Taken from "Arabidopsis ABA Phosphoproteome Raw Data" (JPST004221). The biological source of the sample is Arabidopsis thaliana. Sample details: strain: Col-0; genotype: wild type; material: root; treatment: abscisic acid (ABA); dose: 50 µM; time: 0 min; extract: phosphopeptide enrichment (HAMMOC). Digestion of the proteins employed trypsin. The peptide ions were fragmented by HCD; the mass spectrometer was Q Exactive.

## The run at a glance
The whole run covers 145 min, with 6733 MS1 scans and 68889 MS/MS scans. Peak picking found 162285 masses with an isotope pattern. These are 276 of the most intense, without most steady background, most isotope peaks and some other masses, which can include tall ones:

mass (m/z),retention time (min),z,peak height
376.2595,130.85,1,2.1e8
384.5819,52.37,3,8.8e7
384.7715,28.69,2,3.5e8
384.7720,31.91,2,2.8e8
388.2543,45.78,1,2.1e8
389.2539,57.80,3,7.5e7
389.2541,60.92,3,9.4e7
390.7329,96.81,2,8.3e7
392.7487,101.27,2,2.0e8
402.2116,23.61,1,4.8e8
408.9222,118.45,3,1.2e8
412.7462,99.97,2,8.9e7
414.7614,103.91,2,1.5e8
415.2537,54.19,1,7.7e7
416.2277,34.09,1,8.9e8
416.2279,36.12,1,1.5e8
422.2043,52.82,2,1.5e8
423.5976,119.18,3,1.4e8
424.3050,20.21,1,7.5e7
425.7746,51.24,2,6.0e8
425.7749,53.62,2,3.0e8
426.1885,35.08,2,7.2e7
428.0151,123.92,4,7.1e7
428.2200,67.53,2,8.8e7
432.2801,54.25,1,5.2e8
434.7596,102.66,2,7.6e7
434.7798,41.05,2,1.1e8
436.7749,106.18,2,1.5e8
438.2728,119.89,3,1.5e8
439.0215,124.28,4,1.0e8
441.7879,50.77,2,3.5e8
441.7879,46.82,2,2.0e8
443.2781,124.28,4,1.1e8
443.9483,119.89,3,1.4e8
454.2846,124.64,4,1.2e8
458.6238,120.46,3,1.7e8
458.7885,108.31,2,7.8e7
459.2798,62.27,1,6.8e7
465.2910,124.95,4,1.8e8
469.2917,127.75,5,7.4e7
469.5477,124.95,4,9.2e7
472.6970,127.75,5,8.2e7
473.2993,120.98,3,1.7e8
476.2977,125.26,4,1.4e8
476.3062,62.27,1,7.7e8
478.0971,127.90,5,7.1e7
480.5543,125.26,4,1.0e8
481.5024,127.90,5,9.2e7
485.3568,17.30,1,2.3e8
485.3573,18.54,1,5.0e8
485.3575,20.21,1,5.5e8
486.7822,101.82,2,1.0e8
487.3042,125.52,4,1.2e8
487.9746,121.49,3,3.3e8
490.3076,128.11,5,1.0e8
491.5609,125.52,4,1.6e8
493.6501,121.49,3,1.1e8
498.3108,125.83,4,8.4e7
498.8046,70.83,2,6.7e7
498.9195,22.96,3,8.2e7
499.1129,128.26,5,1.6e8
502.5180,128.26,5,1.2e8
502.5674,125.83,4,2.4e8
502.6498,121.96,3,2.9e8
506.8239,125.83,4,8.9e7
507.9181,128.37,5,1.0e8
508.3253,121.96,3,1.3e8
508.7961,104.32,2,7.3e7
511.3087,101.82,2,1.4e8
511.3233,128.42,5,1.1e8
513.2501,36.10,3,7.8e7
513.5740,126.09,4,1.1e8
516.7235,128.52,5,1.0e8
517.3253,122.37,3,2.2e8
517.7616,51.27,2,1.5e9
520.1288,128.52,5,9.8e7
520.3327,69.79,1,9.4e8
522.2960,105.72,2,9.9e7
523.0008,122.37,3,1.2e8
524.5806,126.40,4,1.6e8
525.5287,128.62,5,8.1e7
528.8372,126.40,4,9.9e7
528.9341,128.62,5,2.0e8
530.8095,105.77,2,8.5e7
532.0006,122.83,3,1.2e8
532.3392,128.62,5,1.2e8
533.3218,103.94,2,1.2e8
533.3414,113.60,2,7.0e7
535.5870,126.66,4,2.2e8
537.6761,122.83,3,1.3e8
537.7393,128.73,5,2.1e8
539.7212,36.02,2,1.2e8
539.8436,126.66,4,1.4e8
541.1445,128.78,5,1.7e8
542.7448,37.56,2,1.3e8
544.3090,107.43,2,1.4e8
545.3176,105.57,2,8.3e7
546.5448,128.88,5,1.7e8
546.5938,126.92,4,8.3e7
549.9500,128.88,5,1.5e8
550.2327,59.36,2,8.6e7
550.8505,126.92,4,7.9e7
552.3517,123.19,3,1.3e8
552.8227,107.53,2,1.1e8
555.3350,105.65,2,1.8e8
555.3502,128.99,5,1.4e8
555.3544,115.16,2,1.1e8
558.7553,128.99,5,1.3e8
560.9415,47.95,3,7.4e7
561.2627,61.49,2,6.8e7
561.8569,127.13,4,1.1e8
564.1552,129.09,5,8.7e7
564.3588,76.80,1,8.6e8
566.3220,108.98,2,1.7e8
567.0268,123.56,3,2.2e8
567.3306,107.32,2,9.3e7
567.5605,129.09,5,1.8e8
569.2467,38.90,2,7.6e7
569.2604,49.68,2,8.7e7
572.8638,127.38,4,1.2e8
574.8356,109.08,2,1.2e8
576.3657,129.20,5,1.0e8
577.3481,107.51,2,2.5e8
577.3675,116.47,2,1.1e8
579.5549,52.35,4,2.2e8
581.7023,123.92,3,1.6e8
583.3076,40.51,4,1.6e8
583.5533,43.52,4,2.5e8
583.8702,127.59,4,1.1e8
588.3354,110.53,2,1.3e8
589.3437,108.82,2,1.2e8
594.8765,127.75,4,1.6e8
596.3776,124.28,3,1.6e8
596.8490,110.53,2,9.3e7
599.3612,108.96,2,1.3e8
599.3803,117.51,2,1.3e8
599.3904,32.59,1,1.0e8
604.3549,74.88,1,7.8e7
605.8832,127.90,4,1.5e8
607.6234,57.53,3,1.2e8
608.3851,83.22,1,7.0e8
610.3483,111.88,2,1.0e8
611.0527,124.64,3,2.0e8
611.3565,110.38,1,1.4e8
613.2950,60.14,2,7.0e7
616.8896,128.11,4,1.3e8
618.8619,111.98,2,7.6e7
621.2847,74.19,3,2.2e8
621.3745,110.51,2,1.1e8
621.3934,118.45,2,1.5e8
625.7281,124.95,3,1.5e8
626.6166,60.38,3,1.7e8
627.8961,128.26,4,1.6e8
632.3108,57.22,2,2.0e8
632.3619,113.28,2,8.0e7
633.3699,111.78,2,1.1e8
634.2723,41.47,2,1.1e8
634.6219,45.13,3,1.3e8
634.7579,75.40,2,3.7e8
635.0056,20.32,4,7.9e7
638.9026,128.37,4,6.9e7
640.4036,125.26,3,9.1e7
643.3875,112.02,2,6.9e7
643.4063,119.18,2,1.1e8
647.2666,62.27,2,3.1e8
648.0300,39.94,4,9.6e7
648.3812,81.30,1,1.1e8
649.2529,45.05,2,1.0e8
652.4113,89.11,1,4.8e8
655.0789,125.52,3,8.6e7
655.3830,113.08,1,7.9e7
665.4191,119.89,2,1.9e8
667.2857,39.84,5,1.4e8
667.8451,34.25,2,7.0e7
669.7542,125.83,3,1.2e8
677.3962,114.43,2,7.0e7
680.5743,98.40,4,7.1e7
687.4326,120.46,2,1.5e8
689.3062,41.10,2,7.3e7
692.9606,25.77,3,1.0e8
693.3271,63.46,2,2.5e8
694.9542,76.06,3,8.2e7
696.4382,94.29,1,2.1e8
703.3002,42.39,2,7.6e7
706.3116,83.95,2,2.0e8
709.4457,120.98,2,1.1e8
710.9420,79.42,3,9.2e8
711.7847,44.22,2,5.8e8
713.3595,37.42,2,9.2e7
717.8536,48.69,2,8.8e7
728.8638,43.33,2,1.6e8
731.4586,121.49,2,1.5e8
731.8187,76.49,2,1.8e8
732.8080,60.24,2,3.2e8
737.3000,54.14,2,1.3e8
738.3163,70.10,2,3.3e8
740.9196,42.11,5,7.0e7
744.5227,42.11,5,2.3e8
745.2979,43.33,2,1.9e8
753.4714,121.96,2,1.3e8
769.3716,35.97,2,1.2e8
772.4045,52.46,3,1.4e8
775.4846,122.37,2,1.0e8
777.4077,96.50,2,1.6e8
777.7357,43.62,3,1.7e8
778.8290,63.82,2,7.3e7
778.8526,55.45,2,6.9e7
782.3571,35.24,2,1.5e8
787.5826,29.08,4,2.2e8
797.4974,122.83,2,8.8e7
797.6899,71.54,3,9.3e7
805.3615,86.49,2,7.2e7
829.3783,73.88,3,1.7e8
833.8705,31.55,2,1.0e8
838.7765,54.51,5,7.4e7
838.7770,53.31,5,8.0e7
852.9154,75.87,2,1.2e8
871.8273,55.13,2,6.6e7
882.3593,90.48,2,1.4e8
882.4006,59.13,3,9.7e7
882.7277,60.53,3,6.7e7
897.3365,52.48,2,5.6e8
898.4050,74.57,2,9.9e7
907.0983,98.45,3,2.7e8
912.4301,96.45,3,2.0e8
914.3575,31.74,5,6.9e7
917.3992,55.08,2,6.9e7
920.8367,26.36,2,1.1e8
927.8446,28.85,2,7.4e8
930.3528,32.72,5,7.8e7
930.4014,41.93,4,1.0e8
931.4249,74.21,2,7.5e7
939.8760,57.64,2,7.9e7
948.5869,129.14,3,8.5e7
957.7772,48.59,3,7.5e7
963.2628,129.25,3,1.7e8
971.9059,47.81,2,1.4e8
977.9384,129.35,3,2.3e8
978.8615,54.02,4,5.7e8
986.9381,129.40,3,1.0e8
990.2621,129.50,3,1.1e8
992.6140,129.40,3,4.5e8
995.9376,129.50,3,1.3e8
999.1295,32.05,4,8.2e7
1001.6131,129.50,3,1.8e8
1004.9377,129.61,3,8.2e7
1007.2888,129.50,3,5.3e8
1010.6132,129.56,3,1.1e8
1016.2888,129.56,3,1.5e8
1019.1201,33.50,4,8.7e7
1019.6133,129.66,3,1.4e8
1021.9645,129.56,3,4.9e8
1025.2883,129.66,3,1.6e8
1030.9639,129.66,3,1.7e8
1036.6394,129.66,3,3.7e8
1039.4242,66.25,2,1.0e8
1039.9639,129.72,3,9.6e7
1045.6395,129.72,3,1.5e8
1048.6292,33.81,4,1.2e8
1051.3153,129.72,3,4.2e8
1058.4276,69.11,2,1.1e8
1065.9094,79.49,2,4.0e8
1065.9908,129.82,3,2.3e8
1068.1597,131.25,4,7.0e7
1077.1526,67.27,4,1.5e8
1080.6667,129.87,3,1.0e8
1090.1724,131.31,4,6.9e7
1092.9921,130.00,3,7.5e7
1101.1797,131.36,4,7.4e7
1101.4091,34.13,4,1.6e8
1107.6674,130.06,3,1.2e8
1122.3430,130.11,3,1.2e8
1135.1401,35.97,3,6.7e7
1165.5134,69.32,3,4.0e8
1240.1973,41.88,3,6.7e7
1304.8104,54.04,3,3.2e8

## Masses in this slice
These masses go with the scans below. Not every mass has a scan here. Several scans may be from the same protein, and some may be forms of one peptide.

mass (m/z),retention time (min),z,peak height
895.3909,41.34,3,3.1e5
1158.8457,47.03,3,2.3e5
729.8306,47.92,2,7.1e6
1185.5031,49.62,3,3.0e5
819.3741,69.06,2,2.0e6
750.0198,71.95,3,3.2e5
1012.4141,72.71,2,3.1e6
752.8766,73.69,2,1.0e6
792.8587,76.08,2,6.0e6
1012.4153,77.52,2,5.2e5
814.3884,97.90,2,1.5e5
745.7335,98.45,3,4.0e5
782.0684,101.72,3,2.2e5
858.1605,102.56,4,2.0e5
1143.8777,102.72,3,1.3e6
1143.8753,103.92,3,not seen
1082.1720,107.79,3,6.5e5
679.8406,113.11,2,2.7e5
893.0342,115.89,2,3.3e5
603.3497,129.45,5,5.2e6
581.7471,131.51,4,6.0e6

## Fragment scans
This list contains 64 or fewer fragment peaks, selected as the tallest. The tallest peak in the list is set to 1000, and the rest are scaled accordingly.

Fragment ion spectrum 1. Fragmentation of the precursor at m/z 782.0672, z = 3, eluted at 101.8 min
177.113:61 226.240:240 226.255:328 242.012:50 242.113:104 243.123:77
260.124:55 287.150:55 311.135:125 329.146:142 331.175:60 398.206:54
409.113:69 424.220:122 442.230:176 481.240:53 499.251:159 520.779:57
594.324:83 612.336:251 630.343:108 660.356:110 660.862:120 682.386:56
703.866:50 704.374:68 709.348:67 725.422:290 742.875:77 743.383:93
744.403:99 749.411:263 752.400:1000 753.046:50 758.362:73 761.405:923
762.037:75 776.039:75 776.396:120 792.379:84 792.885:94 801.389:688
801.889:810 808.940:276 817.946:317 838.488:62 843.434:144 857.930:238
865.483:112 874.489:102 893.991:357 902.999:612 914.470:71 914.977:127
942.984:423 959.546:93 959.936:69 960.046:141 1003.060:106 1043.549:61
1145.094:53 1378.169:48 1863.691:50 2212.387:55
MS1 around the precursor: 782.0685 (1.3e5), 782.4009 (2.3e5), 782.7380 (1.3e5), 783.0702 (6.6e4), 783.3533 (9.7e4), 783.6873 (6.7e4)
Fragment matches: 242.113 (b3-H2O), 260.124 (b3), 329.146 (b4-H2O), 442.230 (b5-H2O), 499.251 (b6-H2O), 520.779 (y9^2+), 612.336 (b7-H2O), 630.343 (b7), 660.356 (y12-H3PO4^2+), 660.862 (y12-H3PO4^2+ 13C), 682.386 (y6), 703.866 (y13-H3PO4^2+), 709.348 (y12^2+), 725.422 (b8-H2O), 749.411 (prec-H3PO4^3+), 752.400 (y14-H3PO4^2+), 776.396 (prec-NH3^3+), 792.379 (y14-H2O^2+), 792.885 (y14-H2O^2+ 13C), 801.389 (y14^2+), 801.889 (y14^2+ 13C), 808.940 (y15-H3PO4^2+), 838.488 (y7), 857.930 (y15^2+), 865.483 (y16-H3PO4^2+), 893.991 (y17-H3PO4^2+), 914.470 (y16^2+), 914.977 (y16^2+ 13C), 942.984 (y17^2+)
Best candidate: SATSLGLLPSPS[Phospho]ISDRPEIPAR
Estimated probability: 0.80
Close rivals: SATSLGLLPSPSIS[Phospho]DRPEIPAR, probability 0.05
Protein: Syndetin (At2g27900, A0A178VVF6)

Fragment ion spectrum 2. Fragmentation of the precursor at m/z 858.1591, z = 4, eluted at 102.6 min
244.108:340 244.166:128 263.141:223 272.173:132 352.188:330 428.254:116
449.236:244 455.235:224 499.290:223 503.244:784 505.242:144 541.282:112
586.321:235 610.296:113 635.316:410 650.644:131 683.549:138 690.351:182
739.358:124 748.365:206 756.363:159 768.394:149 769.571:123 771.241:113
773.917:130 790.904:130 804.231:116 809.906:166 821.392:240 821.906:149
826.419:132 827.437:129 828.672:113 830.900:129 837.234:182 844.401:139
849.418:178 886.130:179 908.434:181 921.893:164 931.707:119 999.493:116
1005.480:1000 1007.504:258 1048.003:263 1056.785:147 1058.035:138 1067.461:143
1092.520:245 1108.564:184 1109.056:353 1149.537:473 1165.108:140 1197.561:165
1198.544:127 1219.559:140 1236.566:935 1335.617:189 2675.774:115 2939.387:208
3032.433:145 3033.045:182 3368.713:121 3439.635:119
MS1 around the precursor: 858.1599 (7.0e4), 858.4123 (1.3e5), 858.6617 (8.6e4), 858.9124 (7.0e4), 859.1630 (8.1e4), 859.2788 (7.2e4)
Fragment matches: 428.254 (b4), 449.236 (y4), 499.290 (b5), 503.244 (y8^2+), 586.321 (b6), 635.316 (y5), 739.358 (b14-H2O^2+), 748.365 (b14^2+), 821.392 (y6), 827.437 (b16-H3PO4^2+), 830.900 (y15-H2O^2+), 908.434 (y7), 1005.480 (y8), 1048.003 (b19^2+), 1092.520 (y9), 1149.537 (y10), 1197.561 (b11), 1236.566 (y11)
Best candidate: GKLEASPS[Phospho]FSLLNAQQSQQVSGSPSWWSQSK
Estimated probability: 0.65
Close rivals: GKLEASPSFS[Phospho]LLNAQQSQQVSGSPSWWSQSK, probability 0.30; GKLEAS[Phospho]PSFSLLNAQQSQQVSGSPSWWSQSK, probability 0.05
Protein: Nuclear pore complex protein NUP35 (NUP35, O04326)

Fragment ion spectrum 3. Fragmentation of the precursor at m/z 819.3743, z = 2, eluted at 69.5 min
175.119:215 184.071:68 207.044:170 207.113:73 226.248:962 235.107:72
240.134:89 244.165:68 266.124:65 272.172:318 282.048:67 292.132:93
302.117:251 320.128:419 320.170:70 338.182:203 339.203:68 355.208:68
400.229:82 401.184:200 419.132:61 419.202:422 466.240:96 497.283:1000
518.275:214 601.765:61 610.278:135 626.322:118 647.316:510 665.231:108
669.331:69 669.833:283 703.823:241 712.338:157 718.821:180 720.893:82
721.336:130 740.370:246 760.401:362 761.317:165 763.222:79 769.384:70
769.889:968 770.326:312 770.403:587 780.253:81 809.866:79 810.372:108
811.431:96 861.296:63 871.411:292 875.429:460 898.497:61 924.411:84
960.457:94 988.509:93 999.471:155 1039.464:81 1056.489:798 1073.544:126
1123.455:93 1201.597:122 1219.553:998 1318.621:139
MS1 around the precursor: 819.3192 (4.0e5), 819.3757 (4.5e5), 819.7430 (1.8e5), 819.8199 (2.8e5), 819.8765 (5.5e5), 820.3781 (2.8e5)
Fragment matches: 175.119 (y1), 320.170 (b3-H2O), 338.182 (b3), 466.240 (b4), 647.316 (y6), 669.833 (y12-H3PO4^2+), 718.821 (y12^2+), 760.401 (y7), 769.889 (prec-H3PO4^2+), 809.866 (prec-H2O^2+), 810.372 (prec-NH3^2+), 960.457 (y9-H3PO4), 1073.544 (y10-H3PO4), 1201.597 (y11-H3PO4)
Best candidate: SIHQLS[Phospho]MLGSDNVR via the M+1 peak
Estimated probability: 0.90
Close rivals: n/a
Protein: hypothetical protein (At5g54850, A0A654GBI7)

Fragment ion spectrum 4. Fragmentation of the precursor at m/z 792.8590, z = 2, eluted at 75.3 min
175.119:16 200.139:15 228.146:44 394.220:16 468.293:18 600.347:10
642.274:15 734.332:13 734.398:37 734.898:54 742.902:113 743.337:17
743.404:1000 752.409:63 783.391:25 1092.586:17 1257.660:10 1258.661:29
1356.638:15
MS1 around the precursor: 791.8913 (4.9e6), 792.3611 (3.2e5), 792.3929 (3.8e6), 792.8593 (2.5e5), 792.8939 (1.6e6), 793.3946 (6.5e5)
Fragment matches: 175.119 (y1), 468.293 (y4), 642.274 (y11^2+)
Best candidate: ISTPSS[Phospho]PSLS[Phospho]PPVR
Estimated probability: 0.30
Close rivals: ISTPS[Phospho]SPSLS[Phospho]PPVR, probability 0.10; ISTPSS[Phospho]PS[Phospho]LSPPVR, probability 0.05; something unlisted, probability 0.55
Protein: Ankyrin repeat protein (At1g73350, A0A1P8APD7), if the peptide is right

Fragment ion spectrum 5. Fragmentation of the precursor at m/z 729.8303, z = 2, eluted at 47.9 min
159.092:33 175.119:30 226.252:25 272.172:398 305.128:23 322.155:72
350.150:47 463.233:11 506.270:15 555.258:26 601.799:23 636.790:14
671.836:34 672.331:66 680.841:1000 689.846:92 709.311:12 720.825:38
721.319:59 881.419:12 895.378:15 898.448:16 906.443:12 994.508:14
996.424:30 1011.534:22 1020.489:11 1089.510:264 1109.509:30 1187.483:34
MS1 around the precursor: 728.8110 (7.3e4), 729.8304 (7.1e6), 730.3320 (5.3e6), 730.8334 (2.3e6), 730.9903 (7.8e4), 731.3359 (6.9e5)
Fragment matches: 159.092 (immonium W), 175.119 (y1), 272.172 (y2), 322.155 (a2), 350.150 (b2), 463.233 (b3), 506.270 (y9-H3PO4^2+), 555.258 (y9^2+), 636.790 (y10^2+), 680.841 (prec-H3PO4^2+), 709.311 (y5), 720.825 (prec-H2O^2+), 721.319 (prec-NH3^2+), 895.378 (y7), 898.448 (y8-H3PO4), 906.443 (b7), 996.424 (y8), 1011.534 (y9-H3PO4), 1020.489 (b8), 1089.510 (b9-H3PO4), 1109.509 (y9), 1187.483 (b9)
Best candidate: WYLTGERNS[Phospho]PR
Estimated probability: 0.99
Close rivals: n/a
Protein: Hyperosmolality-gated Ca2+ permeable channel 1.8 (OSCA1.8, Q9FVQ5)

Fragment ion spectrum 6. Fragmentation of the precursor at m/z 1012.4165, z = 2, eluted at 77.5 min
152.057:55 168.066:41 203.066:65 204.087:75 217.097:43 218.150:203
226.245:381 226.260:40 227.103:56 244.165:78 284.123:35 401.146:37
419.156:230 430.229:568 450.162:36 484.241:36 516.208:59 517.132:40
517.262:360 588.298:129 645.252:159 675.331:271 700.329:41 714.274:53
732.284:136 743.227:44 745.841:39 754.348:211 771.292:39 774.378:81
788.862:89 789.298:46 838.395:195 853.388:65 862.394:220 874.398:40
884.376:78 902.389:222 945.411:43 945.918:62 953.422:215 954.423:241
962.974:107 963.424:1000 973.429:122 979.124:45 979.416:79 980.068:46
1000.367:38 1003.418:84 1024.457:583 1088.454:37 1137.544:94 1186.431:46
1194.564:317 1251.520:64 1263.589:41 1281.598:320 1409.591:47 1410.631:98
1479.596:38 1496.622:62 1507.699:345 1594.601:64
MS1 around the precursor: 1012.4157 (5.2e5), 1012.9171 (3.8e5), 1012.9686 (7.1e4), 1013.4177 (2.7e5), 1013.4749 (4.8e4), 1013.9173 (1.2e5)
Fragment matches: 203.066 (b2), 218.150 (y2), 227.103 (int(PE)), 284.123 (int(PDA)), 419.156 (b4-H3PO4), 430.229 (y4), 484.241 (int(PESGI)), 516.208 (b5-H3PO4), 517.132 (b4), 517.262 (y5), 588.298 (y6), 645.252 (b6-H3PO4), 675.331 (y7), 732.284 (b7-H3PO4), 743.227 (b6), 745.841 (y15-NH3^2+), 754.348 (y15^2+), 788.862 (y16-H3PO4^2+), 789.298 (b8-H3PO4), 838.395 (y8), 862.394 (y17-H3PO4^2+), 902.389 (b9-H3PO4), 953.422 (y9), 954.423 (y9 13C), 963.424 (prec-H3PO4^2+), 973.429 (b10-H3PO4), 1000.367 (b9), 1024.457 (y10), 1088.454 (b11-H3PO4), 1137.544 (y11), 1186.431 (b11), 1194.564 (y12), 1251.520 (b12-H3PO4), 1263.589 (y13-H2O), 1281.598 (y13), 1409.591 (b14-H3PO4), 1410.631 (y14), 1496.622 (b15-H3PO4), 1507.699 (y15), 1594.601 (b15)
Best candidate: SDFS[Phospho]PESGIADYSASPDAK
Estimated probability: 0.99
Close rivals: n/a
Protein: Nuclear pore complex protein NUP35 (NUP35, O04326)

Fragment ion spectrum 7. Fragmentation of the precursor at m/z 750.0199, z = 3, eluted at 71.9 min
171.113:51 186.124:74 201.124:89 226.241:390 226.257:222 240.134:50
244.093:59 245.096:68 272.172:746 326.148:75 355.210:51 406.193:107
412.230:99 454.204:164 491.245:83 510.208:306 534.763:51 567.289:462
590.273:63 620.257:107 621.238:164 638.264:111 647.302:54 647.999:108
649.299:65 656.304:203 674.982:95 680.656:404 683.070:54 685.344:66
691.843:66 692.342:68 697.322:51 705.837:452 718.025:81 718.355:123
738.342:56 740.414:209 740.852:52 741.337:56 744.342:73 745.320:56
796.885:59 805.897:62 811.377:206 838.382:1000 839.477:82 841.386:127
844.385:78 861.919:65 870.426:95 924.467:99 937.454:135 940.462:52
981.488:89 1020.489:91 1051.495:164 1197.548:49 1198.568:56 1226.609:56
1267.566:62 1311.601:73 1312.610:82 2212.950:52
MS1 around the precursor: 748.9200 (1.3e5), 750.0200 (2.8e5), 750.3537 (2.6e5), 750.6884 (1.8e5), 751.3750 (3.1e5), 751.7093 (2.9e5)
Fragment matches: 171.113 (int(LG)), 201.124 (int(SL)), 244.093 (int(EN)), 245.096 (int(PM[Oxidation])), 272.172 (y2), 326.148 (b3), 355.210 (y3-H3PO4), 406.193 (b7^2+), 412.230 (y4-H3PO4), 454.204 (b4), 491.245 (b9^2+), 510.208 (y4), 534.763 (b10^2+), 567.289 (b5), 590.273 (b11-H2O^2+), 620.257 (y5-H2O), 621.238 (y5-NH3), 638.264 (y5), 647.302 (b12-H2O^2+), 656.304 (b12^2+), 697.322 (b13-NH3^2+), 705.837 (b13^2+), 744.342 (prec-NH3^3+), 796.885 (b15-H2O^2+), 805.897 (b15^2+), 811.377 (b7), 838.382 (y7), 839.477 (y8-H3PO4), 841.386 (y15^2+), 924.467 (b8), 937.454 (y8), 981.488 (b9), 1051.495 (y9), 1197.548 (b11), 1226.609 (y12-H3PO4), 1267.566 (y11), 1311.601 (b12), 1312.610 (b12 13C)
Best candidate: STHQLPM[Oxidation]LGSENVSLQGT[Phospho]PR
Estimated probability: 0.99
Close rivals: n/a
Protein: hypothetical protein (At5g54850, A0A654GBI7)

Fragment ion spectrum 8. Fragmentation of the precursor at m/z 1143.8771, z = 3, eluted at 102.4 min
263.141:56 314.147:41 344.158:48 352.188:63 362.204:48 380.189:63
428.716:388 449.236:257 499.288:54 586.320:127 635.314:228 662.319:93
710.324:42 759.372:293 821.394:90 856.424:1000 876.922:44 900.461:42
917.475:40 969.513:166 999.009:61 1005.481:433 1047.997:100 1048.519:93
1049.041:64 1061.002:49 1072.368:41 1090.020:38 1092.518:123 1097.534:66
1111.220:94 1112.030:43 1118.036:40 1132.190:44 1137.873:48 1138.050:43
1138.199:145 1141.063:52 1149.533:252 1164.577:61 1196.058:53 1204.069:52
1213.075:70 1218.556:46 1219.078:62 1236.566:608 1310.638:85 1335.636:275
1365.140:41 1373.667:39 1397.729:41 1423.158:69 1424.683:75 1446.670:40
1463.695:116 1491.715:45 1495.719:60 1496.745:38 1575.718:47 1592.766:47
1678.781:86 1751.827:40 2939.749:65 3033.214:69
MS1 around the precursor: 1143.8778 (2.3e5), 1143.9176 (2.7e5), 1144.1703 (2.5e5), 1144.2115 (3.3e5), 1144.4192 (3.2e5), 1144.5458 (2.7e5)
Fragment matches: 314.147 (int(NAQ)), 344.158 (int(QQS)), 362.204 (y3), 449.236 (y4), 499.288 (b5), 586.320 (b6), 635.314 (y5), 821.394 (y6), 917.475 (b9), 999.009 (b19-H3PO4^2+), 1005.481 (y8), 1047.997 (b19^2+), 1092.518 (y9), 1097.534 (b20^2+), 1111.220 (prec-H3PO4^3+), 1137.873 (prec-H2O^3+), 1138.199 (prec-NH3^3+), 1149.533 (y10), 1164.577 (y21-H2O^2+), 1204.069 (b23-H2O^2+), 1213.075 (b23^2+), 1218.556 (y11-H2O), 1236.566 (y11), 1310.638 (b12), 1335.636 (y12), 1373.667 (y25-H3PO4^2+), 1424.683 (b13), 1446.670 (y13-NH3), 1463.695 (y13), 1495.719 (b14), 1678.781 (y15), 1751.827 (b16)
Best candidate: GKLEASPSFS[Phospho]LLNAQQSQQVSGSPSWWSQSK
Estimated probability: 0.95
Close rivals: n/a
Protein: Nuclear pore complex protein NUP35 (NUP35, O04326)

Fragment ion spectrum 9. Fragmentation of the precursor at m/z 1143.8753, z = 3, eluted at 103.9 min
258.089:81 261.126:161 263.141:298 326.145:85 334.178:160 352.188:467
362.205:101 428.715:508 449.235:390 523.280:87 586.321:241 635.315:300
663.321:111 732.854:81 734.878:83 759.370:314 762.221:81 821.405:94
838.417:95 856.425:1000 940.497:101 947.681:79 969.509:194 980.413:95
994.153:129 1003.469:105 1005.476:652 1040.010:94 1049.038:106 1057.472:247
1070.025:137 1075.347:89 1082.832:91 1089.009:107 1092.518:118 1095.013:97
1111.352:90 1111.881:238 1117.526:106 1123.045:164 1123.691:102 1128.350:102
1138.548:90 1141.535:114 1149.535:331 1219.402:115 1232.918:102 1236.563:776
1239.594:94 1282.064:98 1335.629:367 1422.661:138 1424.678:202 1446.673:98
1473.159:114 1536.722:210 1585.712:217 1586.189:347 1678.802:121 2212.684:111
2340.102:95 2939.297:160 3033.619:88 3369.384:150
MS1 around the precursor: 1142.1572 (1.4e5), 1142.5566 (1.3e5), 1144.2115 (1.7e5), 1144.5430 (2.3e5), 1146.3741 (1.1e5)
The same precursor as scan 8. A modification may sit on another residue here, which would move the fragments between the two sites. Recurring here: scan 8's y5, y6, y8, y9, y10, y11, y12 and y15.
Fragment matches: 362.205 (y3), 449.235 (y4), 586.321 (b6), 635.315 (y5), 821.405 (y6), 980.413 (b9-NH3), 1003.469 (y18^2+), 1005.476 (y8), 1089.009 (b20-NH3^2+), 1092.518 (y9), 1149.535 (y10), 1236.563 (y11), 1335.629 (y12), 1422.661 (y25^2+), 1424.678 (b13), 1446.673 (y13-NH3), 1678.802 (y15)
Best candidate: GKLEASPS[Phospho]FSLLNAQQSQQVSGSPSWWSQSK
Estimated probability: 0.50
Close rivals: GKLEASPSFS[Phospho]LLNAQQSQQVSGSPSWWSQSK, probability 0.35; something unlisted, probability 0.15
Protein: Nuclear pore complex protein NUP35 (NUP35, O04326)

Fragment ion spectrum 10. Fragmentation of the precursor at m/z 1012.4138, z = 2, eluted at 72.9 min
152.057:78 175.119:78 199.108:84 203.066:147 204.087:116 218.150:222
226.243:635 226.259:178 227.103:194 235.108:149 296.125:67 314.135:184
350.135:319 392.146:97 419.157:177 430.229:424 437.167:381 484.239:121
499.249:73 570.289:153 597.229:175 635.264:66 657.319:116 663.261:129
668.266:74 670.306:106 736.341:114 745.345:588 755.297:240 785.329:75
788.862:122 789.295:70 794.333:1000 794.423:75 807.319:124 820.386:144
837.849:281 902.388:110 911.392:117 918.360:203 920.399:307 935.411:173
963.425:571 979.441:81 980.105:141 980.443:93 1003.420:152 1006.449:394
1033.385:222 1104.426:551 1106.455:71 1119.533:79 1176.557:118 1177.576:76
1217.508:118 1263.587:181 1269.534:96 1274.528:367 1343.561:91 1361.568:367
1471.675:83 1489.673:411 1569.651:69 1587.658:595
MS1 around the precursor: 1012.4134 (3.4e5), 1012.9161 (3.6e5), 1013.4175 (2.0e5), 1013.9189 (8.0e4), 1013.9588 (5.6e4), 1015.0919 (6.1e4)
The same precursor as scan 6, but 5 min earlier. A modification may sit on another residue here, which would move the fragments between the two sites. Recurring here: scan 6's b2, y2 and y4.
Fragment matches: 199.108 (int(PE-CO)), 203.066 (b2), 218.150 (y2), 227.103 (int(PE)), 235.108 (int(FS)), 296.125 (int(SPE-H2O)), 314.135 (int(SPE)), 350.135 (b3), 419.157 (b4-H2O), 430.229 (y4), 437.167 (b4), 484.239 (int(PESGI)), 499.249 (y5-H3PO4), 570.289 (y6-H3PO4), 597.229 (y5), 635.264 (a6), 657.319 (y7-H3PO4), 663.261 (b6), 668.266 (y6), 745.345 (y15-H3PO4^2+), 755.297 (y7), 785.329 (y15-H2O^2+), 788.862 (y16-H3PO4^2+), 794.333 (y15^2+), 807.319 (b8), 820.386 (y8-H3PO4), 837.849 (y16^2+), 902.388 (b9-H2O), 918.360 (y8), 920.399 (b9), 935.411 (y9-H3PO4), 963.425 (prec-H3PO4^2+), 1006.449 (y10-H3PO4), 1033.385 (y9), 1104.426 (y10), 1106.455 (b11), 1119.533 (y11-H3PO4), 1176.557 (y12-H3PO4), 1217.508 (y11), 1263.587 (y13-H3PO4), 1269.534 (b12), 1274.528 (y12), 1343.561 (y13-H2O), 1361.568 (y13), 1489.673 (y15-H3PO4), 1569.651 (y15-H2O), 1587.658 (y15)
Best candidate: SDFSPESGIADYSAS[Phospho]PDAK
Estimated probability: 0.99
Close rivals: n/a
Protein: Nuclear pore complex protein NUP35 (NUP35, O04326)

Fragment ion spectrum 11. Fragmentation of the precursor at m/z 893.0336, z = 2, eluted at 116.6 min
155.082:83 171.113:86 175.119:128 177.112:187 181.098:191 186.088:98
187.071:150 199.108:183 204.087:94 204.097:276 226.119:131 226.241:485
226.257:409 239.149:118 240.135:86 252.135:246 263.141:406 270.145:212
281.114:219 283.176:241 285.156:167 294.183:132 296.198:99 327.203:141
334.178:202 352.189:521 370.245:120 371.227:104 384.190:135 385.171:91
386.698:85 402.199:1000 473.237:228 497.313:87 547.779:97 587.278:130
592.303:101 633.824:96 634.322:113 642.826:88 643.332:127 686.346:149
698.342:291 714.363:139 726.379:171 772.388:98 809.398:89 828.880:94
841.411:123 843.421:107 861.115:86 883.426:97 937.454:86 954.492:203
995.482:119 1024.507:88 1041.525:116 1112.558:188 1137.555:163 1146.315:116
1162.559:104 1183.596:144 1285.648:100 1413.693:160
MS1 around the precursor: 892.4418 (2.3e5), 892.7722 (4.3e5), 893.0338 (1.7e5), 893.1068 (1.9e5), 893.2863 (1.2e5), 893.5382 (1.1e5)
Fragment matches: no ion series assigned
Best candidate: unknown

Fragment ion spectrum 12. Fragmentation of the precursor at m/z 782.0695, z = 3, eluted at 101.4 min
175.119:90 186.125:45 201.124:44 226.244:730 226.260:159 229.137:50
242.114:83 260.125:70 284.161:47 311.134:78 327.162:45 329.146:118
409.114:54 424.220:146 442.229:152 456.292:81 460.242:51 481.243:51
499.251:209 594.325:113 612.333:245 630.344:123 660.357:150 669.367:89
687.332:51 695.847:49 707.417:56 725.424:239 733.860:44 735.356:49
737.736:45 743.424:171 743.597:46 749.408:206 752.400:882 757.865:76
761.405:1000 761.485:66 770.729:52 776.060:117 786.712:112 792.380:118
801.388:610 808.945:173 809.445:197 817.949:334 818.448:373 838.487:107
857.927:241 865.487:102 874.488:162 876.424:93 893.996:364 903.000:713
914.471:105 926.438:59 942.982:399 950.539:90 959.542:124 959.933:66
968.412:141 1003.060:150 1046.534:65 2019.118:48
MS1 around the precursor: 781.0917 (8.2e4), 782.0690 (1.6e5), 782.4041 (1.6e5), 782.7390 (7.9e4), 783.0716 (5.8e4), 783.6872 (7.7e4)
Fragment matches: 175.119 (y1), 201.124 (int(SL)), 242.114 (b3-H2O), 260.125 (b3), 329.146 (b4-H2O), 442.229 (b5-H2O), 456.292 (y4), 460.242 (b5), 499.251 (b6-H2O), 612.333 (b7-H2O), 630.344 (b7), 660.357 (y12-H3PO4^2+), 725.424 (b8-H2O), 743.424 (b8), 749.408 (prec-H3PO4^3+), 752.400 (y14-H3PO4^2+), 776.060 (prec-H2O^3+), 792.380 (y14-H2O^2+), 801.388 (y14^2+), 808.945 (y15-H3PO4^2+), 809.445 (y15-H3PO4^2+ 13C), 838.487 (y7), 857.927 (y15^2+), 865.487 (y16-H3PO4^2+), 893.996 (y17-H3PO4^2+), 914.471 (y16^2+), 942.982 (y17^2+), 950.539 (y18-H3PO4^2+)
Best candidate: SATSLGLLPSPS[Phospho]ISDRPEIPAR
Estimated probability: 0.40
Close rivals: SATSLGLLPSPSIS[Phospho]DRPEIPAR, probability 0.30; SATSLGLLPS[Phospho]PSISDRPEIPAR, probability 0.20
Protein: Syndetin (At2g27900, A0A178VVF6)

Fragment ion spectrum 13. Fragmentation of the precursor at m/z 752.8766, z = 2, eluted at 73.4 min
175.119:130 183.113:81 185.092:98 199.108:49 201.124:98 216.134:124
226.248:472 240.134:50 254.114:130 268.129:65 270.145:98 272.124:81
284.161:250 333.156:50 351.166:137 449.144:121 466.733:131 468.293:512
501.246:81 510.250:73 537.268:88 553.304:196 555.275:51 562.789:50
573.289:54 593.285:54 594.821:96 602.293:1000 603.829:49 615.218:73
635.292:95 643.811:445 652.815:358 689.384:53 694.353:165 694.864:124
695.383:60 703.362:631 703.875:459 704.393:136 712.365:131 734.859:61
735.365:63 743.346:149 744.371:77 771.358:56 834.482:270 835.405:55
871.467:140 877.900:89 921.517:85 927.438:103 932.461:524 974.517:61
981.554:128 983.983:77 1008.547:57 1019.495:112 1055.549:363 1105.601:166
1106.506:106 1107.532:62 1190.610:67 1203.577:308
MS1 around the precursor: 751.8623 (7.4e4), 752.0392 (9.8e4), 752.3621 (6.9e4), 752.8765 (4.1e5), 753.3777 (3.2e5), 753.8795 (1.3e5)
Fragment matches: 175.119 (y1), 183.113 (b2-H2O), 185.092 (int(PS)), 199.108 (int(TP)), 201.124 (b2), 254.114 (int(PSS-H2O)), 272.124 (int(PSS)), 284.161 (b3-H2O), 466.733 (y8^2+), 468.293 (y4), 501.246 (y9-H2O^2+), 510.250 (y9^2+), 553.304 (y11-H3PO4^2+), 555.275 (b6-H2O), 573.289 (b6), 593.285 (y11-H2O^2+), 602.293 (y11^2+), 603.829 (y12-H3PO4^2+), 635.292 (y5), 643.811 (y12-H2O^2+), 652.815 (y12^2+), 834.482 (y8-H3PO4), 835.405 (y7), 921.517 (y9-H3PO4), 932.461 (y8), 1008.547 (y10-H3PO4), 1019.495 (y9), 1105.601 (y11-H3PO4), 1203.577 (y11)
Best candidate: ISTPSSPSLS[Phospho]PPVR
Estimated probability: 0.98
Close rivals: n/a
Protein: Ankyrin repeat protein (At1g73350, A0A1P8APD7)

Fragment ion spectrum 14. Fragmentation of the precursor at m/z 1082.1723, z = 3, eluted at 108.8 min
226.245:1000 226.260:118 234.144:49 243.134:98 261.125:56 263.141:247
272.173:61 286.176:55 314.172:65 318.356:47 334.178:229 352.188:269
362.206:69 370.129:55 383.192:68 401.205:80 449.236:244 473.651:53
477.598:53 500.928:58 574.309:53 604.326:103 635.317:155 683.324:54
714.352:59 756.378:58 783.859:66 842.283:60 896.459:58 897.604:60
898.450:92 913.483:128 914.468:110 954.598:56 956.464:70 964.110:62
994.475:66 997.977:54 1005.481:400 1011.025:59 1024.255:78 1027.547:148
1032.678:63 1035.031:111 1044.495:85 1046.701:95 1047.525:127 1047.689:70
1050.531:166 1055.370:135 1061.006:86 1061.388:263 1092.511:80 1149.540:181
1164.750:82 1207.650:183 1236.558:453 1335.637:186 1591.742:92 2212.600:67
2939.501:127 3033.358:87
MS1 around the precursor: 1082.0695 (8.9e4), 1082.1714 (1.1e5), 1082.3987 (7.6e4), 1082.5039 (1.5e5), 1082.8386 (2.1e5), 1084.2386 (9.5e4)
Fragment matches: 234.144 (y2), 243.134 (b2), 286.176 (a3), 314.172 (b3), 362.206 (y3), 383.192 (b4-H2O), 401.205 (b4), 449.236 (y4), 635.317 (y5), 714.352 (b7-H2O), 914.468 (b9-H3PO4), 994.475 (y18-H2O^2+), 1005.481 (y8), 1027.547 (b10-H3PO4), 1092.511 (y9), 1149.540 (y10), 1236.558 (y11), 1335.637 (y12), 1591.742 (y14)
Best candidate: LEASPSFS[Phospho]LLNAQQSQQVSGSPSWWSQSK
Estimated probability: 0.40
Close rivals: LEASPS[Phospho]FSLLNAQQSQQVSGSPSWWSQSK, probability 0.35; LEAS[Phospho]PSFSLLNAQQSQQVSGSPSWWSQSK, probability 0.10; LEASPSFSLLNAQQS[Phospho]QQVSGSPSWWSQSK, probability 0.10
Protein: Nuclear pore complex protein NUP35 (NUP35, O04326)

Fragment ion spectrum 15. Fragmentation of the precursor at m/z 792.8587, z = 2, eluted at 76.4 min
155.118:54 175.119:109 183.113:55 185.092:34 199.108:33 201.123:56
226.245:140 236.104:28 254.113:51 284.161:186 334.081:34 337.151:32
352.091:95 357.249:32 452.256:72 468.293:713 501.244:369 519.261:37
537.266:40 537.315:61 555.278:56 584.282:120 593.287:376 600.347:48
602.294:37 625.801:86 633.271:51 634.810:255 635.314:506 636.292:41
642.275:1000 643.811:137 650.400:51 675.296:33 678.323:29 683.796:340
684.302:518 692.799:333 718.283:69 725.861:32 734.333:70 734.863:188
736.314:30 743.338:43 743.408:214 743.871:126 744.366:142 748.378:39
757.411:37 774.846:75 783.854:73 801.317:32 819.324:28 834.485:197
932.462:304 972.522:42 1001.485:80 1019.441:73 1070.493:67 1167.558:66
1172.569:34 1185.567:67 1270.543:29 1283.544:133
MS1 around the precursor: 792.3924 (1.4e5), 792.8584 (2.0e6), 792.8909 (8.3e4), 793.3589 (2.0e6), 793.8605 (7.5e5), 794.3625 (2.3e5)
Compared with scan 13, this peptide measures about 79.96 Da heavier. Shared peaks include scan 13's b2, y1, y4 and y8. Shifted by that mass, divided by the ion's charge: scan 13's y11 to 1283.544, y11^2+ to 642.275, y12^2+ to 692.799.
Fragment matches: 175.119 (y1), 183.113 (b2-H2O), 185.092 (int(PS)), 199.108 (int(TP)), 201.123 (b2), 284.161 (b3-H2O), 334.081 (int(PSS[Phospho]-H2O)), 352.091 (int(PSS[Phospho])), 468.293 (y4), 501.244 (y9-H3PO4^2+), 537.315 (y5-H3PO4), 555.278 (b6-H3PO4), 593.287 (y11-H3PO4^2+), 633.271 (y11-H2O^2+), 642.275 (y11^2+), 643.811 (y12-H3PO4^2+), 650.400 (y6-H3PO4), 683.796 (y12-H2O^2+), 684.302 (y12-H2O^2+ 13C), 692.799 (y12^2+), 736.314 (y13^2+), 743.871 (prec-H3PO4^2+), 744.366 (prec-H3PO4^2+ 13C), 748.378 (y6), 783.854 (prec-H2O^2+), 819.324 (b8-H2O), 834.485 (y8-H3PO4), 932.462 (y8), 1001.485 (y9-H3PO4), 1019.441 (b10-H3PO4), 1185.567 (y11-H3PO4), 1283.544 (y11)
Best candidate: ISTPSS[Phospho]PSLS[Phospho]PPVR
Estimated probability: 0.98
Close rivals: n/a
Protein: Ankyrin repeat protein (At1g73350, A0A1P8APD7)

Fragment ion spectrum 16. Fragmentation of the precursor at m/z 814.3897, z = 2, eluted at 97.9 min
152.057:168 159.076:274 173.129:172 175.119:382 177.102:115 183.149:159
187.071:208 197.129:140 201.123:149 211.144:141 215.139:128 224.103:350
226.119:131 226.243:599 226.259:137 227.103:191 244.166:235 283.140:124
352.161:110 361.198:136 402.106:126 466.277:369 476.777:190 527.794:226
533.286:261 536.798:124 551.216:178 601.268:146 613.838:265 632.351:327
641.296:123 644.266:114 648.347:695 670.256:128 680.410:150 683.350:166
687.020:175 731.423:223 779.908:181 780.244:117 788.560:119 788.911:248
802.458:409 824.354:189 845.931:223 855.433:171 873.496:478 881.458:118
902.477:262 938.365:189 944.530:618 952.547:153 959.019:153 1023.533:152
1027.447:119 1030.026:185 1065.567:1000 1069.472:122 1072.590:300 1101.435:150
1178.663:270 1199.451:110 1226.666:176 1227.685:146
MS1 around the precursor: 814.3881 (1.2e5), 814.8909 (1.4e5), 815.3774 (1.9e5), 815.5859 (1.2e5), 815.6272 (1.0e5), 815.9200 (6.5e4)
Fragment matches: 175.119 (y1), 283.140 (int(PGQ)), 361.198 (y2), 402.106 (b3), 527.794 (y10-H2O^2+), 536.798 (y10^2+), 613.838 (y12^2+), 632.351 (y5), 648.347 (y13-H3PO4^2+), 731.423 (y6), 802.458 (y7), 873.496 (y8), 944.530 (y9), 1072.590 (y10), 1226.666 (y12)
Best candidate: FSS[Phospho]PGQAAAVSALWR
Estimated probability: 0.95
Close rivals: n/a
Protein: Nuclear pore complex protein NUP35 (NUP35, O04326)

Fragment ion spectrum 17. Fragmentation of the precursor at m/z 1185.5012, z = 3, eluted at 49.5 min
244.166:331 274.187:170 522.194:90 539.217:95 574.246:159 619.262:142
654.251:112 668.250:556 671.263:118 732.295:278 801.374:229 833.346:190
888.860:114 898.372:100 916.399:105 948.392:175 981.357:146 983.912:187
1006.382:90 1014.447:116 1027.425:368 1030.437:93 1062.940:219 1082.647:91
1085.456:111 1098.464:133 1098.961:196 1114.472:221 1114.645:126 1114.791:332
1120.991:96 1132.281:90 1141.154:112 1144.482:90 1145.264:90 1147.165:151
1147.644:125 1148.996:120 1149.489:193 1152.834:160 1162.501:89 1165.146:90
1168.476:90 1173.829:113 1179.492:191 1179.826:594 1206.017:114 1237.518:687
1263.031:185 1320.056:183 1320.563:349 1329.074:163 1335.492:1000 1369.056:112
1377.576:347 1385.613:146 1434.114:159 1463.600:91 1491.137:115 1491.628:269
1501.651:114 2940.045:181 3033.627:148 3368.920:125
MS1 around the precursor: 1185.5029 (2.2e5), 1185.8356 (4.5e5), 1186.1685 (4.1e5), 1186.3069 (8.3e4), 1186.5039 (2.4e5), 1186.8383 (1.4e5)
Fragment matches: 244.166 (y2), 522.194 (y4-NH3), 539.217 (y4), 574.246 (b6), 619.262 (y11-H3PO4^2+), 654.251 (y5), 668.250 (y11^2+), 671.263 (b7-NH3), 732.295 (y12^2+), 801.374 (b8), 833.346 (y14^2+), 888.860 (y15-H2O^2+), 916.399 (b9), 948.392 (y16^2+), 981.357 (y8), 983.912 (y17^2+), 1027.425 (y18^2+), 1030.437 (b10), 1062.940 (y19^2+), 1098.464 (y20^2+), 1098.961 (y20^2+ 13C), 1144.482 (b11), 1148.996 (y21^2+), 1149.489 (y21^2+ 13C), 1152.834 (prec-H3PO4^3+), 1179.492 (prec-H2O^3+), 1179.826 (prec-NH3^3+), 1206.017 (y22^2+), 1237.518 (y11-H3PO4), 1263.031 (y23^2+), 1320.056 (y24^2+), 1320.563 (y24^2+ 13C), 1335.492 (y11), 1369.056 (y25-NH3^2+), 1377.576 (y25^2+), 1434.114 (y26^2+), 1463.600 (y12), 1491.137 (y27^2+), 1491.628 (y27^2+ 13C), 1501.651 (b15)
Best candidate: VDSSGQNLDNNNTAASATETTKPPC[Carbamidomethyl]PDDDQS[Phospho]PK
Estimated probability: 0.99
Close rivals: n/a
Protein: Polyadenylate-binding protein-interacting protein 10 (CID10, Q9SG10)

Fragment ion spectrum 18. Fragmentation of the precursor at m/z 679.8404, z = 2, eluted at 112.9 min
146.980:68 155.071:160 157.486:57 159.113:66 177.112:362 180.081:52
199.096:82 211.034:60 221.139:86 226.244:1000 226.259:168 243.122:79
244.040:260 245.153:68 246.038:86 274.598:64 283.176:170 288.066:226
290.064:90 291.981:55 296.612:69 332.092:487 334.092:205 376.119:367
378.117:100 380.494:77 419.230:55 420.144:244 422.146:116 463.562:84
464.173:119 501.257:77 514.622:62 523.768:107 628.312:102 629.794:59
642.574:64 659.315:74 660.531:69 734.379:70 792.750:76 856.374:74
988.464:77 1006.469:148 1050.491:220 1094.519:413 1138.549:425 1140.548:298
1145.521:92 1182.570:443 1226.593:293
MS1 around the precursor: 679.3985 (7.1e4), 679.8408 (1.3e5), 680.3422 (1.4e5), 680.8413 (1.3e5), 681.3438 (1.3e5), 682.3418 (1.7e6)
Fragment matches: no ion series assigned
Best candidate: unknown

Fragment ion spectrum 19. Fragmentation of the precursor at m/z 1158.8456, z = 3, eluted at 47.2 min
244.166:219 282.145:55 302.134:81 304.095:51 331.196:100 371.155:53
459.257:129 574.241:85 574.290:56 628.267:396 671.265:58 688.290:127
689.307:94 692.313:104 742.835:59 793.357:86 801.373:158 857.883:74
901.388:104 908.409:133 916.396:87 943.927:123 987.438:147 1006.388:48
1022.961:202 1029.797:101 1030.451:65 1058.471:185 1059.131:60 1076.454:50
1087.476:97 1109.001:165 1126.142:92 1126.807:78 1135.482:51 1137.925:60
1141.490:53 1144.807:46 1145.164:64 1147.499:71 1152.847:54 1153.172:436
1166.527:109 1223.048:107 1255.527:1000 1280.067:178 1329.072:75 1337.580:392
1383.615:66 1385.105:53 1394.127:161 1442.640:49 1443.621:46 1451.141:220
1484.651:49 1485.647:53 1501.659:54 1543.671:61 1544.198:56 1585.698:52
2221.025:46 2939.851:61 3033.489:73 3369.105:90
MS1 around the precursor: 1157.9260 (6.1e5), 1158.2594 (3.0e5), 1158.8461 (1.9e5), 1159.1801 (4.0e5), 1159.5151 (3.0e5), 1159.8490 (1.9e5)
Compared with scan 17, the neutral mass is about 79.97 Da lighter. Shared peaks include scan 17's b6, b8, b9, b10, b15 and y2. Shifted by that mass, divided by the ion's charge: that scan's y4 to 459.257, y5 to 574.290, y8 to 901.388, y11 to 1255.527, y11^2+ to 628.267.
Fragment matches: 244.166 (y2), 302.134 (b3), 331.196 (y3), 371.155 (b4-H2O), 459.257 (y4), 574.241 (b6), 574.290 (y5), 628.267 (y11^2+), 671.265 (b7-NH3), 688.290 (b7), 689.307 (y6), 692.313 (y12^2+), 742.835 (y13^2+), 793.357 (y14^2+), 801.373 (b8), 857.883 (y15^2+), 901.388 (y8), 908.409 (y16^2+), 916.396 (b9), 943.927 (y17^2+), 987.438 (y18^2+), 1022.961 (y19^2+), 1030.451 (b10), 1058.471 (y20^2+), 1087.476 (y31^3+), 1109.001 (y21^2+), 1152.847 (prec-H2O^3+), 1153.172 (prec-NH3^3+), 1223.048 (y23^2+), 1255.527 (y11), 1280.067 (y24^2+), 1329.072 (y25-NH3^2+), 1337.580 (y25^2+), 1383.615 (y12), 1385.105 (b27-NH3^2+), 1394.127 (y26^2+), 1451.141 (b28^2+), 1484.651 (y13), 1485.647 (y13 13C), 1501.659 (b15), 1543.671 (y29^2+), 1585.698 (y14)
Best candidate: VDSSGQNLDNNNTAASATETTKPPC[Carbamidomethyl]PDDDQSPK
Estimated probability: 0.99
Close rivals: n/a
Protein: Polyadenylate-binding protein-interacting protein 10 (CID10, Q9SG10)

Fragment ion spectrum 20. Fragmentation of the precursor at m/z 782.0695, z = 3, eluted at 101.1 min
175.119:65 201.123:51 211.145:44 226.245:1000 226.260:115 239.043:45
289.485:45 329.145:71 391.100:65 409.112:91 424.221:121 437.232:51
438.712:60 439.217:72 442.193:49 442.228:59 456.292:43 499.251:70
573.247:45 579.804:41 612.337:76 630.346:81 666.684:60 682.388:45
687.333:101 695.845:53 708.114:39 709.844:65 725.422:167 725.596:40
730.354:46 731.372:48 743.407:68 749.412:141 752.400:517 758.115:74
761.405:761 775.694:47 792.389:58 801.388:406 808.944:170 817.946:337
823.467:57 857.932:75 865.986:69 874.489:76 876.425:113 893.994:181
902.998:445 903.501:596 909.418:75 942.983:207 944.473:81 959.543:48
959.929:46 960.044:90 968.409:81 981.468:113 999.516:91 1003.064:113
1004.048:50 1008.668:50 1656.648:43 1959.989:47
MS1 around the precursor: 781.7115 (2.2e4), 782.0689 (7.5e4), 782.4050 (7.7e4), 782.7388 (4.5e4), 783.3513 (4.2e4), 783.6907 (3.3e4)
Fragment matches: 175.119 (y1), 201.123 (int(SL)), 211.145 (int(LP)), 239.043 (b2), 329.145 (b4-H3PO4), 409.112 (b4-H2O), 442.228 (b5-H3PO4), 456.292 (y4), 499.251 (b6-H3PO4), 612.337 (b7-H3PO4), 682.388 (y6), 725.422 (b8-H3PO4), 749.412 (prec-H3PO4^3+), 752.400 (y14-H2O^2+), 761.405 (y14^2+), 808.944 (y15-H2O^2+), 817.946 (y15^2+), 874.489 (y16^2+), 893.994 (y17-H2O^2+), 902.998 (y17^2+), 903.501 (y17^2+ 13C), 959.543 (y18^2+), 960.044 (y18^2+ 13C), 1003.064 (y19^2+)
Best candidate: S[Phospho]ATSLGLLPSPSISDRPEIPAR
Estimated probability: 0.30
Close rivals: SATSLGLLPS[Phospho]PSISDRPEIPAR, probability 0.25; SATSLGLLPSPSIS[Phospho]DRPEIPAR, probability 0.15; SATSLGLLPSPS[Phospho]ISDRPEIPAR, probability 0.15
Protein: Syndetin (At2g27900, A0A178VVF6)

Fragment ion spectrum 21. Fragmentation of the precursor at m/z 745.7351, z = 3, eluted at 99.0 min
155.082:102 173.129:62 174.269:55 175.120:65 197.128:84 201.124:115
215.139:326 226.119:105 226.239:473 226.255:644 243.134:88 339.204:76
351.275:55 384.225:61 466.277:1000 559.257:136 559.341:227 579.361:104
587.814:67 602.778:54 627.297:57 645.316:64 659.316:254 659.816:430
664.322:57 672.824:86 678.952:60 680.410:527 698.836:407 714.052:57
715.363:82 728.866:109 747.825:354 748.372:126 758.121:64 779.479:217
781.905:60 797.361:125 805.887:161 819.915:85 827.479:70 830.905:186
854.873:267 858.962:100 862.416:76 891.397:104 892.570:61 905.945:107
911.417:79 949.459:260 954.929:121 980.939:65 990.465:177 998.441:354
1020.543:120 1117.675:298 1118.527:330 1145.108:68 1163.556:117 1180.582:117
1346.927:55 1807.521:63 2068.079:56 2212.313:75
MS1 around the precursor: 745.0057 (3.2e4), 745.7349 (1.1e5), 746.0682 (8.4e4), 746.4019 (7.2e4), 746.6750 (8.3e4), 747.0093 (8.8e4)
Fragment matches: 175.120 (y1), 226.119 (b3-NH3), 339.204 (int(PGAL)), 384.225 (int(GVVQ)), 466.277 (y4), 559.341 (y11^2+), 579.361 (y5), 587.814 (b13-H3PO4^2+), 680.410 (y6), 728.866 (b15^2+), 779.479 (y7), 819.915 (b17-H2O^2+), 891.397 (b9), 892.570 (y8), 990.465 (b10), 1020.543 (b11-H3PO4), 1117.675 (y11), 1118.527 (b11)
Best candidate: GKGS[Phospho]PVEGVVQPGALVTLPPPR
Estimated probability: 0.90
Close rivals: n/a
Protein: Nuclear pore complex protein NUP35 (NUP35, O04326)

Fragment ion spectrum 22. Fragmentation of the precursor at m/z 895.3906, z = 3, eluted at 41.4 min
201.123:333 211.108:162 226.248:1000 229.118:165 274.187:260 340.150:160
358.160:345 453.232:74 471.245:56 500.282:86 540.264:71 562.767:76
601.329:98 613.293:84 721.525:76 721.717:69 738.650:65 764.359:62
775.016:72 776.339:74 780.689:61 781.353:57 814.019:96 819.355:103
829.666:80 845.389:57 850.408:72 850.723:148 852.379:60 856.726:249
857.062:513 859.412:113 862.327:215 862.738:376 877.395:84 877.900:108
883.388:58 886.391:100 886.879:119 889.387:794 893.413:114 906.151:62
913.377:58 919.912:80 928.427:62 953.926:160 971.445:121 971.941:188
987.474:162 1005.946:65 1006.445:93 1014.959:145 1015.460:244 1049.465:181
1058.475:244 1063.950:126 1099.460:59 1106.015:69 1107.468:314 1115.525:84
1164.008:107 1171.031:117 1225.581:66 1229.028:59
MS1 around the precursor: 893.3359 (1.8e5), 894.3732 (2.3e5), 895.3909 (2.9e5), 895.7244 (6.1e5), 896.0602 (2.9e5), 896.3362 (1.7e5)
Fragment matches: 201.123 (a2), 211.108 (b2-H2O), 229.118 (b2), 274.187 (y2), 340.150 (b3-H2O), 358.160 (b3), 453.232 (b4-H2O), 471.245 (b4), 500.282 (y4), 540.264 (b5-H2O), 562.767 (y9^2+), 601.329 (y5), 613.293 (y10^2+), 776.339 (y20^3+), 819.355 (y21^3+), 852.379 (y22^3+), 859.412 (y7), 862.738 (prec-H3PO4^3+), 889.387 (prec-H2O^3+), 893.413 (y15^2+), 913.377 (b16^2+), 971.445 (y17-H3PO4^2+), 971.941 (y17-H3PO4^2+ 13C), 987.474 (y8), 1014.959 (y18-H3PO4^2+), 1015.460 (y18-H3PO4^2+ 13C), 1058.475 (y19-H3PO4^2+), 1063.950 (y18^2+), 1107.468 (y19^2+), 1164.008 (y20^2+), 1225.581 (y10)
Best candidate: EVELSSSS[Phospho]SSEKETHQEETPEVR
Estimated probability: 0.45
Close rivals: EVELSSS[Phospho]SSSEKETHQEETPEVR, probability 0.40
Protein: Hyperosmolality-gated Ca2+ permeable channel 1.8 (OSCA1.8, Q9FVQ5)

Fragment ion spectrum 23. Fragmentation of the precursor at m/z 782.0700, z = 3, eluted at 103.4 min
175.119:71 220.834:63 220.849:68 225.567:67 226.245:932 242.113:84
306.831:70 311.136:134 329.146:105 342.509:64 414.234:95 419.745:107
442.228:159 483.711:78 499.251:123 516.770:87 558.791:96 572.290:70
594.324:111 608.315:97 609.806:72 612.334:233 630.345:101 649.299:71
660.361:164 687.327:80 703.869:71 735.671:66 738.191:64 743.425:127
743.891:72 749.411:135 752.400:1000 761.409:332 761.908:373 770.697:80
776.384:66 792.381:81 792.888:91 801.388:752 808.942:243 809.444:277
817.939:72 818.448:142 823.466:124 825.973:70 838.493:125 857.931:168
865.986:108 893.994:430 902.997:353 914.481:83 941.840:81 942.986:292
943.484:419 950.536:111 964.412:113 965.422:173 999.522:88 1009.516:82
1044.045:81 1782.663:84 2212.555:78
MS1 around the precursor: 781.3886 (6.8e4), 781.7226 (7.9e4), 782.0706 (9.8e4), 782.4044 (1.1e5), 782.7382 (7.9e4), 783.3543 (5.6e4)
Fragment matches: 175.119 (y1), 242.113 (b3-H2O), 329.146 (b4-H2O), 419.745 (y7^2+), 442.228 (b5-H2O), 499.251 (b6-H2O), 612.334 (b7-H2O), 630.345 (b7), 660.361 (y12-H3PO4^2+), 703.869 (y13-H3PO4^2+), 743.425 (b8), 749.411 (prec-H3PO4^3+), 752.400 (y14-H3PO4^2+), 776.384 (prec-NH3^3+), 792.381 (y14-H2O^2+), 792.888 (y14-NH3^2+), 801.388 (y14^2+), 808.942 (y15-H3PO4^2+), 809.444 (y15-H3PO4^2+ 13C), 838.493 (y7), 857.931 (y15^2+), 893.994 (y17-H3PO4^2+), 914.481 (y16^2+), 942.986 (y17^2+), 943.484 (y17^2+ 13C), 950.536 (y18-H3PO4^2+), 999.522 (y18^2+)
Best candidate: SATSLGLLPSPS[Phospho]ISDRPEIPAR
Estimated probability: 0.50
Close rivals: SATSLGLLPSPSIS[Phospho]DRPEIPAR, probability 0.30; SATSLGLLPS[Phospho]PSISDRPEIPAR, probability 0.05
Protein: Syndetin (At2g27900, A0A178VVF6)

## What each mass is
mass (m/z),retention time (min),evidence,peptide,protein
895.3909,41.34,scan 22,EVELSSSS[Phospho]SSEKETHQEETPEVR (site uncertain),OSCA1.8
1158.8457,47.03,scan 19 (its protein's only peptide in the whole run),VDSSGQNLDNNNTAASATETTKPPC[Carbamidomethyl]PDDDQSPK,CID10 (rests on one peptide)
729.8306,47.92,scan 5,WYLTGERNS[Phospho]PR,OSCA1.8
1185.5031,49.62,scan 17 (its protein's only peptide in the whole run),VDSSGQNLDNNNTAASATETTKPPC[Carbamidomethyl]PDDDQS[Phospho]PK,CID10 (rests on one peptide)
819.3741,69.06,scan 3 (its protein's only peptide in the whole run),SIHQLS[Phospho]MLGSDNVR via the M+1 peak,hypothetical protein (A0A654GBI7) (rests on one peptide)
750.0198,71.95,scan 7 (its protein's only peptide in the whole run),STHQLPM[Oxidation]LGSENVSLQGT[Phospho]PR,hypothetical protein (A0A654GBI7) (rests on one peptide)
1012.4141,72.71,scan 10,SDFSPESGIADYSAS[Phospho]PDAK,NUP35
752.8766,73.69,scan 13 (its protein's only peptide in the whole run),ISTPSSPSLS[Phospho]PPVR,Ankyrin repeat protein (A0A1P8APD7) (rests on one peptide)
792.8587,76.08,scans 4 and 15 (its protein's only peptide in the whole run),ISTPSS[Phospho]PSLS[Phospho]PPVR,Ankyrin repeat protein (A0A1P8APD7) (rests on one peptide)
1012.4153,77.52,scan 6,SDFS[Phospho]PESGIADYSASPDAK,NUP35
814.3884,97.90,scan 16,FSS[Phospho]PGQAAAVSALWR,NUP35
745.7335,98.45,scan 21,GKGS[Phospho]PVEGVVQPGALVTLPPPR,NUP35
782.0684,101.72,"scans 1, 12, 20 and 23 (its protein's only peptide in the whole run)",SATSLGLLPSPS[Phospho]ISDRPEIPAR (site uncertain),Syndetin (A0A178VVF6) (rests on one peptide)
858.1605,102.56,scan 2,GKLEASPS[Phospho]FSLLNAQQSQQVSGSPSWWSQSK (site uncertain),NUP35
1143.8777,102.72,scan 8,GKLEASPSFS[Phospho]LLNAQQSQQVSGSPSWWSQSK,NUP35
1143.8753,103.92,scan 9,GKLEASPS[Phospho]FSLLNAQQSQQVSGSPSWWSQSK (site uncertain),NUP35
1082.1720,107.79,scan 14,LEASPSFS[Phospho]LLNAQQSQQVSGSPSWWSQSK (site uncertain),NUP35
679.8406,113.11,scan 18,unassigned,-
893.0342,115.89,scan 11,unassigned,-
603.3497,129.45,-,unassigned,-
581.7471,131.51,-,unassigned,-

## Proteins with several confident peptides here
- Scans 2, 6, 8, 9, 10, 14, 16 and 21: 5 peptides of Nuclear pore complex protein NUP35 (NUP35, O04326). These scans cover residues 32-46, 66-84, 104-134 and 145-166 of its 329 residues.
- Scans 3 and 7: 2 peptides of hypothetical protein (At5g54850, A0A654GBI7). These scans cover residues 117-130 and 140-159 of its 202 residues.
- Scans 5 and 22: 2 peptides of Hyperosmolality-gated Ca2+ permeable channel 1.8 (OSCA1.8, Q9FVQ5). These scans cover residues 42-52 and 722-744 of its 806 residues.